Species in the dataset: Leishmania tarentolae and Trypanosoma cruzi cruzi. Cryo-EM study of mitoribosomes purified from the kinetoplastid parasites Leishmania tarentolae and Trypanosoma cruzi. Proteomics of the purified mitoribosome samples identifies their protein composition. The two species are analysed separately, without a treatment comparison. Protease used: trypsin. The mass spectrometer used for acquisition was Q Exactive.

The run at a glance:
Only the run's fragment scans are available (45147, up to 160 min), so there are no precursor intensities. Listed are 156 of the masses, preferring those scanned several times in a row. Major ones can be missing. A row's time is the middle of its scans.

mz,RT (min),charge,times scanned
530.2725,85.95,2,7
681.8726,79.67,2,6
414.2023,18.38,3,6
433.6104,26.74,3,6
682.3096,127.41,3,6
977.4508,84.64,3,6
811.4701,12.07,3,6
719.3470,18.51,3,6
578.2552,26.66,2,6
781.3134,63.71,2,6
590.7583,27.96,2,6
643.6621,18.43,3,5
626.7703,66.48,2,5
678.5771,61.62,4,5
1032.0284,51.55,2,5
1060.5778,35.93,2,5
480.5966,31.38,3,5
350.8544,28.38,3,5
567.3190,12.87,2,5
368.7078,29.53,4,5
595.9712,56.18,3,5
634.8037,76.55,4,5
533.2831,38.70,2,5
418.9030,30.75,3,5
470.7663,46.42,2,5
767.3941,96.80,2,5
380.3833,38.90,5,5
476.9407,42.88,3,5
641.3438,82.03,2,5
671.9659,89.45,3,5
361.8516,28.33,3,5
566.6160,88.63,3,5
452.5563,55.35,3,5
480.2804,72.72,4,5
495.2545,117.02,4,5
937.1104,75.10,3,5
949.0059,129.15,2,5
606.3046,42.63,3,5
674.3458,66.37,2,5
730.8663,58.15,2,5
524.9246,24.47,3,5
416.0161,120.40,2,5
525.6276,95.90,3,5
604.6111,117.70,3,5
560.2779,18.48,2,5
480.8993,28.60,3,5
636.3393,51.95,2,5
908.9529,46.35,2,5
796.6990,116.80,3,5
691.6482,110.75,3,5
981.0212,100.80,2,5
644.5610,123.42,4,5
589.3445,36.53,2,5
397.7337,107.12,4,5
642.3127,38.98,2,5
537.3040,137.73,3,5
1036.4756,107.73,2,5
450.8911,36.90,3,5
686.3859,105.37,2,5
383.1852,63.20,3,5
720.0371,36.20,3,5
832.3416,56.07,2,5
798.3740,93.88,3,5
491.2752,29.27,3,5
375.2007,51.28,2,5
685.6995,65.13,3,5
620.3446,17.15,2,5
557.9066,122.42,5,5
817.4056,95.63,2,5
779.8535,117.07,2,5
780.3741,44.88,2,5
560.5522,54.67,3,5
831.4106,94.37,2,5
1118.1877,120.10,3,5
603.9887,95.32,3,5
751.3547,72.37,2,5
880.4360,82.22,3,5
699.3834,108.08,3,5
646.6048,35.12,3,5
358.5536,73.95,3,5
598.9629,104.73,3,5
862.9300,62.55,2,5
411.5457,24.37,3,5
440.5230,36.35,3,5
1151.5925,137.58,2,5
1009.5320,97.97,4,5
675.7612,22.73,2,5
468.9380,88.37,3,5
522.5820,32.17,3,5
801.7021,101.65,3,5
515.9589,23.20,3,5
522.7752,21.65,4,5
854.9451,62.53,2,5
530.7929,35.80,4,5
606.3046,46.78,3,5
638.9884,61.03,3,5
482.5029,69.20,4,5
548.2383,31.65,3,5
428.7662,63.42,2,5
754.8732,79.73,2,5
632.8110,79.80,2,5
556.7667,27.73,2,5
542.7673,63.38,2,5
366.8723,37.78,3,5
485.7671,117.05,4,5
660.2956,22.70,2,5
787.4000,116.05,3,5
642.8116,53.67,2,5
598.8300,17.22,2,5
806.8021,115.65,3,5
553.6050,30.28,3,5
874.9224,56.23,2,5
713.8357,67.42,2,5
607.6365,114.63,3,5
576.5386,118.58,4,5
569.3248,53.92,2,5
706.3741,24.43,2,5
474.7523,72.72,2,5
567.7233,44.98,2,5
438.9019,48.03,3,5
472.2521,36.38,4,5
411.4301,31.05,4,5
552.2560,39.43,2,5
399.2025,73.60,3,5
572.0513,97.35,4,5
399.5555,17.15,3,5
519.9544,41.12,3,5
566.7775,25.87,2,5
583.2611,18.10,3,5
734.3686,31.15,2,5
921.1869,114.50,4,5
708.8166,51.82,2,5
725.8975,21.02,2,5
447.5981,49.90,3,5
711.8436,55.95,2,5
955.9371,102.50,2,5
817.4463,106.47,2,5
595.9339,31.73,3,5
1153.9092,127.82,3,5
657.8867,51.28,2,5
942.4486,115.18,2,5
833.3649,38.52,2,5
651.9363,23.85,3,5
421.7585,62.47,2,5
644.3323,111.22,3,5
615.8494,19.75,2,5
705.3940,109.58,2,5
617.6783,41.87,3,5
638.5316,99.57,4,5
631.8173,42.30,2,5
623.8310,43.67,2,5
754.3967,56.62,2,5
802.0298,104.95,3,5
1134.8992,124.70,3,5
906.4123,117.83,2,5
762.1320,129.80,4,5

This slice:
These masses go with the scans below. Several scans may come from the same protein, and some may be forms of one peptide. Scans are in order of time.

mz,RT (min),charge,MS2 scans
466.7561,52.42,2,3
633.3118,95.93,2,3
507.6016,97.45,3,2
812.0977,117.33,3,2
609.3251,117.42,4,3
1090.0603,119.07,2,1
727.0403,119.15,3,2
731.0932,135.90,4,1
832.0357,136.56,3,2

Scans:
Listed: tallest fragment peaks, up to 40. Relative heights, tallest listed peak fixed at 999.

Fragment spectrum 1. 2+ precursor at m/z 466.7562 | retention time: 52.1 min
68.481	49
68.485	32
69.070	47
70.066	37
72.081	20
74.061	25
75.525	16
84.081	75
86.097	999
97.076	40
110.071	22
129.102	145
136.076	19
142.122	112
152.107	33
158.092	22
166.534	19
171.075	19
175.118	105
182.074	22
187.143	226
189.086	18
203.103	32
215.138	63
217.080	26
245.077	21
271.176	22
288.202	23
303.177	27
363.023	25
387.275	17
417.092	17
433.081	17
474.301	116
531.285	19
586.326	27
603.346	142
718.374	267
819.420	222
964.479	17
Peak identities: 175.118 y(1) +R, 288.202 y(2) +I, 387.275 y(3) +V, 474.301 y(4) +S, 603.346 y(5) +E, 718.374 y(6) +D, 819.420 y(7) +T, 215.138 b(2) +IT, 158.092 y(1)-17, 271.176 y(2)-17, 586.326 y(5)-17, 187.143 a(2), 189.086 int. TD-28, 217.080 int. TD, 245.077 int. DE, 72.081 Imm-V, 74.061 Imm-T, 86.097 Imm-L/I
Call: ITDESVIR
Confidence in the match: confident, 99%
From: Uncharacterized protein (C3747_85g174, A0A2V2WKL6, Trypanosoma cruzi)

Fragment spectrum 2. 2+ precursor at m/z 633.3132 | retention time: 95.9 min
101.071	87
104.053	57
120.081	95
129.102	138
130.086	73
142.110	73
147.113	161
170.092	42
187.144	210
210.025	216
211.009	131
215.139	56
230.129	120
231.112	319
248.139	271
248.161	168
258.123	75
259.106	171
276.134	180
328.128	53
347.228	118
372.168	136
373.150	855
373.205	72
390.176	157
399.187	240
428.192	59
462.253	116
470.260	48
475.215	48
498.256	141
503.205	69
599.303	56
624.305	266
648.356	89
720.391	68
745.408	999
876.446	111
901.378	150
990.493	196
Peak identities: 147.113 y(1) +K, 248.161 y(2) +T, 347.228 y(3) +V, 462.253 y(4) +D, 648.356 y(6) +SV, 745.408 y(7) +P, 373.205 y(7)^2, 876.446 y(8) +M, 990.493 y(9) +N, 276.134 b(2) +QF, 390.176 b(3) +N, 129.102 y(1)-18, 130.086 y(1)-17, 258.123 b(2)-18, 259.106 b(2)-17, 372.168 b(3)-18, 373.150 b(3)-17, 503.205 b(4)-18, 901.378 b(8)-18, 101.071 a(1), 248.139 a(2), 624.305 precursor-18^2, 399.187 int. PSVD, 498.256 int. PSVDV, 599.303 int. PSVDVT, 104.053 Imm-M, 120.081 Imm-F
Call: QFNMPSVDVTK
Confidence in the match: confident, 99%
From: Uncharacterized protein (C3747_85g174, A0A2V2WKL6, Trypanosoma cruzi)

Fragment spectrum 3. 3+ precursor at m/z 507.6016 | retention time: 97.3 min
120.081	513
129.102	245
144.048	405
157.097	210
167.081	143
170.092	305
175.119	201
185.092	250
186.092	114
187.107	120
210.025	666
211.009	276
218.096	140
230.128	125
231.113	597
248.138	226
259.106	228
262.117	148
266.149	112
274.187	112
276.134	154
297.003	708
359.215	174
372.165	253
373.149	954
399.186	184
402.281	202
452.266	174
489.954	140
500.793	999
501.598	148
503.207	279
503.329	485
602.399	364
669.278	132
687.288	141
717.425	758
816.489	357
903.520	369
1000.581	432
Relative to scan 2, the neutral mass is about 255.17 Da heavier. Shared peaks include that scan's b(2). Shifted by that mass: scan 2's y(1) to 402.281 (y(3) here), y(2) to 503.329 (y(4) here), y(3) to 602.399 (y(5) here), y(4) to 717.425 (y(6) here), y(6) to 903.520 (y(8) here).
Peak identities: 175.119 y(1) +R, 274.187 y(2) +V, 402.281 y(3) +K, 503.329 y(4) +T, 602.399 y(5) +V, 717.425 y(6) +D, 359.215 y(6)^2, 816.489 y(7) +V, 903.520 y(8) +S, 452.266 y(8)^2, 1000.581 y(9) +P, 500.793 y(9)^2, 276.134 b(2) +QF, 259.106 b(2)-17, 372.165 b(3)-18, 373.149 b(3)-17, 503.207 b(4)-18, 687.288 b(6)-18, 248.138 a(2), 501.598 precursor-18^3, 157.097 int. PS-28, 167.081 int. PS-18, 185.092 int. PS, 187.107 int. SV, 262.117 int. FN, 399.186 int. PSVD, 120.081 Imm-F
Call: QFNMPSVDVTKVR
Confidence in the match: confident, 99%
From: Uncharacterized protein (C3747_85g174, A0A2V2WKL6, Trypanosoma cruzi)

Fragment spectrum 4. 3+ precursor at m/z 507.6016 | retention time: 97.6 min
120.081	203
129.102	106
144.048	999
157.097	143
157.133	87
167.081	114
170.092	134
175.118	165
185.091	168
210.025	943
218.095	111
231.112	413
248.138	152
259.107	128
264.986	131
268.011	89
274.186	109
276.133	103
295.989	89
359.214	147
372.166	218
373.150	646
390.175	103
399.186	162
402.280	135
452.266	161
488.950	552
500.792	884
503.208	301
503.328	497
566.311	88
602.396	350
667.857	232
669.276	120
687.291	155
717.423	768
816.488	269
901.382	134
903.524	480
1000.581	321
Same precursor as scan 3 and at about the same time. Shared peaks include scan 3's y(5), y(6), y(6)^2, y(7), y(8), y(8)^2, y(9) and y(9)^2.
Peak identities: 175.118 y(1) +R, 274.186 y(2) +V, 402.280 y(3) +K, 503.328 y(4) +T, 602.396 y(5) +V, 717.423 y(6) +D, 359.214 y(6)^2, 816.488 y(7) +V, 903.524 y(8) +S, 452.266 y(8)^2, 1000.581 y(9) +P, 500.792 y(9)^2, 566.311 y(10)^2 +M, 276.133 b(2) +QF, 390.175 b(3) +N, 259.107 b(2)-17, 372.166 b(3)-18, 373.150 b(3)-17, 503.208 b(4)-18, 687.291 b(6)-18, 901.382 b(8)-18, 248.138 a(2), 157.097 int. PS-28, 167.081 int. PS-18, 185.091 int. PS, 399.186 int. PSVD, 120.081 Imm-F
Call: QFNMPSVDVTKVR
Confidence in the match: confident, 99%
From: Uncharacterized protein (C3747_85g174, A0A2V2WKL6, Trypanosoma cruzi)

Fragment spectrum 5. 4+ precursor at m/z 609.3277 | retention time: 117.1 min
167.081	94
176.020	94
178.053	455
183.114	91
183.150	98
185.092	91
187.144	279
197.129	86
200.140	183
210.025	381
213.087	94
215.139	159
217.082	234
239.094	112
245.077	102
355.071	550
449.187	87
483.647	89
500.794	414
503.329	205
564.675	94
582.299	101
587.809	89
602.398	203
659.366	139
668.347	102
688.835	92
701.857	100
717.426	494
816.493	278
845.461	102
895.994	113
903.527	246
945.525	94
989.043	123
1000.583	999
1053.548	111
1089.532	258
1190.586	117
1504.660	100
Against scan 3, this peptide measures about 913.50 Da heavier. The peaks in common include that scan's y(4), y(5), y(6), y(7), y(8), y(9) and y(9)^2.
Peak identities: 503.329 y(4), 602.398 y(5) +V, 717.426 y(6) +D, 816.493 y(7) +V, 903.527 y(8) +S, 1000.583 y(9) +P, 500.794 y(9)^2, 659.366 y(17)^3, 215.139 b(2) +IT, 197.129 b(2)-18, 187.144 a(2), 167.081 int. PS-18, 185.092 int. PS, 217.082 int. TD, 245.077 int. DE
Call: ITDESVIRQFNMPSVDVTKVR
Confidence in the match: fairly confident, 90%
From: Uncharacterized protein (C3747_85g174, A0A2V2WKL6, Trypanosoma cruzi)

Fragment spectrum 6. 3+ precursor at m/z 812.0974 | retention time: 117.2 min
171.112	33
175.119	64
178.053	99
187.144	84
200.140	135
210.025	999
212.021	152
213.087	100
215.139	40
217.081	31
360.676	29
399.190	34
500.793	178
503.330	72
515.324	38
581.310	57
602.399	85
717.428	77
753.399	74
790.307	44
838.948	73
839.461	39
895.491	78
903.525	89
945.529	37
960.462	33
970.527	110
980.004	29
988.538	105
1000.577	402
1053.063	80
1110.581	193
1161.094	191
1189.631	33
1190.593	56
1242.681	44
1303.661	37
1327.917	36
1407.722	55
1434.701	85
Same neutral mass as scan 5, in a different charge state and at about the same time. Shared peaks include scan 5's b(2), y(4), y(5), y(6), y(8), y(9) and y(9)^2.
Peak identities: 175.119 y(1) +R, 503.330 y(4) +TKV, 602.399 y(5) +V, 717.428 y(6) +D, 903.525 y(8) +SV, 1000.577 y(9) +P, 500.793 y(9)^2, 838.948 y(14)^2, 895.491 y(15)^2 +I, 988.538 y(17)^2 +SV, 1053.063 y(18)^2 +E, 1110.581 y(19)^2 +D, 1161.094 y(20)^2 +T, 215.139 b(2) +IT, 1189.631 b(10), 1303.661 b(11) +N, 1434.701 b(12) +M, 187.144 a(2), 217.081 int. TD, 399.190 int. PSVD
Call: ITDESVIRQFNMPSVDVTKVR
Confidence in the match: confident, 99%
From: Uncharacterized protein (C3747_85g174, A0A2V2WKL6, Trypanosoma cruzi)

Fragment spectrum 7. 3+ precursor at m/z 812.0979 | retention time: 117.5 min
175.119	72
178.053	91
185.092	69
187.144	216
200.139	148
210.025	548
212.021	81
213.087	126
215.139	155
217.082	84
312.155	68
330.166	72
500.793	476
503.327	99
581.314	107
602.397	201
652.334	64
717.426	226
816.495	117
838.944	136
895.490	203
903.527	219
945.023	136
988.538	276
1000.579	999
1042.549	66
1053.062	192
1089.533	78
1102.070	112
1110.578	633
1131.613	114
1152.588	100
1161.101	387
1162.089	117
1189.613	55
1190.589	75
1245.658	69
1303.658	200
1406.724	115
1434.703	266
Same precursor as scan 6 and at about the same time. Recurring here: scan 6's y(9), y(9)^2, y(14)^2, y(15)^2, y(17)^2, y(18)^2, y(19)^2 and y(20)^2.
Peak identities: 175.119 y(1) +R, 503.327 y(4) +TKV, 602.397 y(5) +V, 717.426 y(6) +D, 816.495 y(7) +V, 903.527 y(8) +S, 1000.579 y(9) +P, 500.793 y(9)^2, 1131.613 y(10) +M, 1245.658 y(11) +N, 838.944 y(14)^2 +RQF, 895.490 y(15)^2 +I, 945.023 y(16)^2 +V, 988.538 y(17)^2 +S, 1053.062 y(18)^2 +E, 1110.578 y(19)^2 +D, 1161.101 y(20)^2 +T, 215.139 b(2) +IT, 330.166 b(3) +D, 1042.549 b(9), 1189.613 b(10) +F, 1303.658 b(11) +N, 652.334 b(11)^2, 1434.703 b(12) +M, 1102.070 y(19)-17^2, 1152.588 y(20)-17^2, 312.155 b(3)-18, 187.144 a(2), 185.092 int. PS, 217.082 int. TD
Call: ITDESVIRQFNMPSVDVTKVR
Confidence in the match: confident, 99%
From: Uncharacterized protein (C3747_85g174, A0A2V2WKL6, Trypanosoma cruzi)

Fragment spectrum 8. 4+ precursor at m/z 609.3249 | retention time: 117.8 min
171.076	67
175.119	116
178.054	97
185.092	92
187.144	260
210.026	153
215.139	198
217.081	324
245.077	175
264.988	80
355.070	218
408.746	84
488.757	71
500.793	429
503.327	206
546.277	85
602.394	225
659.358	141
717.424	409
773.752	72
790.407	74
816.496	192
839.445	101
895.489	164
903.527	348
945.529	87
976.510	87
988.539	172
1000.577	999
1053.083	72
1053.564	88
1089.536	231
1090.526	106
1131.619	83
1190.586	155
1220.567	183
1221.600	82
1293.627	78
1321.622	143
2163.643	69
The same neutral mass as scan 6, in a different charge state. Recurring here: that scan's y(4), y(5), y(6), y(8), y(9), y(9)^2, y(15)^2 and y(17)^2.
Peak identities: 175.119 y(1) +R, 503.327 y(4) +TKV, 602.394 y(5) +V, 717.424 y(6) +D, 816.496 y(7) +V, 408.746 y(7)^2, 903.527 y(8) +S, 1000.577 y(9) +P, 500.793 y(9)^2, 1131.619 y(10) +M, 895.489 y(15)^2, 988.539 y(17)^2 +SV, 659.358 y(17)^3, 215.139 b(2) +IT, 187.144 a(2), 185.092 int. PS, 217.081 int. TD, 245.077 int. DE, 546.277 int. RQFN
Call: ITDESVIRQFNMPSVDVTKVR
Confidence in the match: confident, 99%
From: Uncharacterized protein (C3747_85g174, A0A2V2WKL6, Trypanosoma cruzi)

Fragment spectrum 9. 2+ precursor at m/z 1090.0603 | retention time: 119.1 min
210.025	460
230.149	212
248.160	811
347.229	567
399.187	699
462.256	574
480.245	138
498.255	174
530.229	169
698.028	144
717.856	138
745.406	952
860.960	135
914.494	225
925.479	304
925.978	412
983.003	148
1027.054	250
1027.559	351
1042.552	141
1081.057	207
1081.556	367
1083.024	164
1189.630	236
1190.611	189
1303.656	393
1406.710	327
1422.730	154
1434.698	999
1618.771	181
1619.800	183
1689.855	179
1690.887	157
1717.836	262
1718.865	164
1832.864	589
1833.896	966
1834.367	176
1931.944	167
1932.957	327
Compared with scan 6, the neutral mass is about 255.16 Da lighter. Shared peaks include scan 6's b(10), b(11) and b(12). Shifted by that mass, divided by the ion's charge: scan 6's y(4) to 248.160 (y(2) here), y(5) to 347.229 (y(3) here), y(6) to 462.256 (y(4) here), y(9) to 745.406 (y(7) here), y(17)^2 to 860.960 (y(15)^2 here).
Peak identities: 248.160 y(2) +TK, 347.229 y(3) +V, 462.256 y(4) +D, 745.406 y(7) +PSV, 860.960 y(15)^2, 925.479 y(16)^2 +E, 983.003 y(17)^2 +D, 914.494 b(8), 1042.552 b(9) +Q, 1189.630 b(10) +F, 1303.656 b(11) +N, 1434.698 b(12) +M, 717.856 b(12)^2, 1618.771 b(14) +PS, 1717.836 b(15) +V, 1832.864 b(16) +D, 1931.944 b(17) +V, 230.149 y(2)-18, 1406.710 a(12), 1689.855 a(15), 1081.057 precursor-18^2, 1081.556 precursor-17^2, 399.187 int. PSVD, 498.255 int. PSVDV, 925.978 y(16)^2 isotope, 1932.957 b(17) isotope
Call: ITDESVIRQFNMPSVDVTK
Confidence in the match: confident, 99%
From: Uncharacterized protein (C3747_85g174, A0A2V2WKL6, Trypanosoma cruzi)

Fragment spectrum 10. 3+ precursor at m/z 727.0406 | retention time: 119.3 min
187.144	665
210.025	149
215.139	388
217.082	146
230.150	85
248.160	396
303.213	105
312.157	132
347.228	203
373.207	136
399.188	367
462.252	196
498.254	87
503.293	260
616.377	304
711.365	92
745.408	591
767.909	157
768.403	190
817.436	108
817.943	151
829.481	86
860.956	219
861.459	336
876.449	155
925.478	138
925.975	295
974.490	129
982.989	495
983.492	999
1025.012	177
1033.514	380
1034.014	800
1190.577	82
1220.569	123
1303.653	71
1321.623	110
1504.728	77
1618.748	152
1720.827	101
The same neutral mass as scan 9, at another charge and at about the same time. Shared peaks include that scan's b(11), y(2), y(3), y(4), y(7), y(15)^2, y(16)^2 and y(17)^2.
Peak identities: 248.160 y(2) +TK, 347.228 y(3) +V, 462.252 y(4) +D, 745.408 y(7) +PSV, 373.207 y(7)^2, 876.449 y(8) +M, 711.365 y(12)^2, 767.909 y(13)^2 +I, 817.436 y(14)^2 +V, 860.956 y(15)^2 +S, 925.478 y(16)^2 +E, 982.989 y(17)^2 +D, 1033.514 y(18)^2 +T, 215.139 b(2) +IT, 1303.653 b(11), 230.150 y(2)-18, 312.157 b(3)-18, 187.144 a(2), 217.082 int. TD, 399.188 int. PSVD, 498.254 int. PSVDV, 817.943 y(14)^2 isotope, 861.459 y(15)^2 isotope, 925.975 y(16)^2 isotope, 983.492 y(17)^2 isotope, 1034.014 y(18)^2 isotope
Call: ITDESVIRQFNMPSVDVTK
Confidence in the match: confident, 99%
From: Uncharacterized protein (C3747_85g174, A0A2V2WKL6, Trypanosoma cruzi)

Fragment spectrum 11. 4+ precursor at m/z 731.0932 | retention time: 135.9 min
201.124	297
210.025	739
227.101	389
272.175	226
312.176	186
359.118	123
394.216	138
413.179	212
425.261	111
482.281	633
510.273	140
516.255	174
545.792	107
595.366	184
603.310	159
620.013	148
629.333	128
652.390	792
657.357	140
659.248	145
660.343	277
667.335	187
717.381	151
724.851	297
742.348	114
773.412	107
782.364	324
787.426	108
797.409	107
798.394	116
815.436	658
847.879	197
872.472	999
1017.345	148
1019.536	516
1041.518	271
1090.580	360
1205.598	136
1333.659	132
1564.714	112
Peak identities: 312.176 y(2) +HR, 425.261 y(3) +L, 482.281 y(4) +G, 595.366 y(5) +I, 652.390 y(6) +G, 872.472 y(8) +GY, 1019.536 y(9) +F, 510.273 y(9)^2, 1090.580 y(10) +A, 545.792 y(10)^2, 1205.598 y(11) +D, 603.310 y(11)^2, 1333.659 y(13) +GA, 667.335 y(13)^2, 724.851 y(14)^2 +N(+0.98), 782.364 y(15)^2 +D, 847.879 y(16)^2 +M, 629.333 b(5), 815.436 b(6) +W, 1041.518 b(8) +PE, 797.409 b(6)-18, 798.394 b(6)-17, 272.175 a(2), 787.426 a(6), 227.101 int. PE, 359.118 int. DN(+0.98)GA, 413.179 int. WPE, 516.255 int. KNSW, 659.248 int. PEWMD
Call: WLKNSWPEWMDN(+0.98)GADAFGYGIGLHR
Confidence in the match: confident, 99%
From: Uncharacterized protein (C3747_85g174, A0A2V2WKL6, Trypanosoma cruzi)

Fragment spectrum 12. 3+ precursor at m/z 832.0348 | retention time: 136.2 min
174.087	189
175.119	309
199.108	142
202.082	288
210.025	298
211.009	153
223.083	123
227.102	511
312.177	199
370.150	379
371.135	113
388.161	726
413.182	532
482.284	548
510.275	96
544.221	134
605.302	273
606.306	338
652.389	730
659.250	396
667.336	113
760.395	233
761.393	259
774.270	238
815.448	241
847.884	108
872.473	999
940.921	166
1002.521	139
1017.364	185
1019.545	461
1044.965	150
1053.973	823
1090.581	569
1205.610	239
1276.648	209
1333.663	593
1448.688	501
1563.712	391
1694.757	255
Against scan 11, the neutral mass is about 427.26 Da lighter. Recurring here: that scan's y(8), y(9), y(9)^2, y(10), y(11), y(13), y(13)^2 and y(16)^2.
Peak identities: 175.119 y(1) +R, 312.177 y(2) +H, 482.284 y(4) +GL, 652.389 y(6) +GI, 815.448 y(7) +Y, 872.473 y(8) +G, 1019.545 y(9) +F, 510.275 y(9)^2, 1090.581 y(10) +A, 1205.610 y(11) +D, 1276.648 y(12) +A, 1333.663 y(13) +G, 667.336 y(13)^2, 1448.688 y(14) +N(+0.98), 1563.712 y(15) +D, 1694.757 y(16) +M, 847.884 y(16)^2, 940.921 y(17)^2 +W, 1053.973 y(19)^2 +PE, 202.082 b(2) +NS, 388.161 b(3) +W, 1002.521 y(9)-17, 1044.965 y(19)-18^2, 370.150 b(3)-18, 371.135 b(3)-17, 174.087 a(2), 199.108 int. PE-28, 227.102 int. PE, 413.182 int. WPE, 544.221 int. PEWM, 659.250 int. PEWMD
Call: NSWPEWMDN(+0.98)GADAFGYGIGLHR
Confidence in the match: confident, 99%
From: Uncharacterized protein (C3747_85g174, A0A2V2WKL6, Trypanosoma cruzi)

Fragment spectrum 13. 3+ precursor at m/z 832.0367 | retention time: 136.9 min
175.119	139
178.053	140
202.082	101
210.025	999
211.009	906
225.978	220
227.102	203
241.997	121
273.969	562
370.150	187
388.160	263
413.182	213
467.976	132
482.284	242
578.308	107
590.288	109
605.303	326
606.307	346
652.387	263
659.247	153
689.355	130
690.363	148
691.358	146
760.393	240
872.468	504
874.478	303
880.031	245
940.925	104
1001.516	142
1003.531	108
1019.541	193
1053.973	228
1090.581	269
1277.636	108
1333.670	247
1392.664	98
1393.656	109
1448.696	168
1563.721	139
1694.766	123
Same precursor as scan 12. Recurring here: that scan's y(9), y(10), y(13), y(14), y(15), y(16), y(17)^2 and y(19)^2.
Peak identities: 175.119 y(1) +R, 482.284 y(4) +GLH, 652.387 y(6) +GI, 872.468 y(8) +GY, 1019.541 y(9) +F, 1090.581 y(10) +A, 1333.670 y(13) +GAD, 1448.696 y(14) +N(+0.98), 1563.721 y(15) +D, 1694.766 y(16) +M, 940.925 y(17)^2 +W, 1053.973 y(19)^2 +PE, 202.082 b(2) +NS, 388.160 b(3) +W, 370.150 b(3)-18, 413.182 int. WPE, 659.247 int. PEWMD
Call: NSWPEWMDN(+0.98)GADAFGYGIGLHR
Confidence in the match: fairly confident, 95%
From: Uncharacterized protein (C3747_85g174, A0A2V2WKL6, Trypanosoma cruzi)

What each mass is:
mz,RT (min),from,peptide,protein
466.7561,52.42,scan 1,ITDESVIR,Uncharacterized protein (A0A2V2WKL6)
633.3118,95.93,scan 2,QFNMPSVDVTK,Uncharacterized protein (A0A2V2WKL6)
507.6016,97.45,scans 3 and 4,QFNMPSVDVTKVR,Uncharacterized protein (A0A2V2WKL6)
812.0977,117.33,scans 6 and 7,ITDESVIRQFNMPSVDVTKVR,Uncharacterized protein (A0A2V2WKL6)
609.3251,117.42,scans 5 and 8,ITDESVIRQFNMPSVDVTKVR,Uncharacterized protein (A0A2V2WKL6)
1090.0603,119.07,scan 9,ITDESVIRQFNMPSVDVTK,Uncharacterized protein (A0A2V2WKL6)
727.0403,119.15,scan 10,ITDESVIRQFNMPSVDVTK,Uncharacterized protein (A0A2V2WKL6)
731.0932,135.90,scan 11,WLKNSWPEWMDN(+0.98)GADAFGYGIGLHR,Uncharacterized protein (A0A2V2WKL6)
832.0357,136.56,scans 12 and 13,NSWPEWMDN(+0.98)GADAFGYGIGLHR,Uncharacterized protein (A0A2V2WKL6)

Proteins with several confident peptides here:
- Scans 1, 2, 3, 4, 5, 6, 7, 8, 9, 10, 11, 12 and 13: 7 peptides of Uncharacterized protein (C3747_85g174, A0A2V2WKL6, Trypanosoma cruzi). These scans cover residues 44-68 and 133-153 of its 196 residues.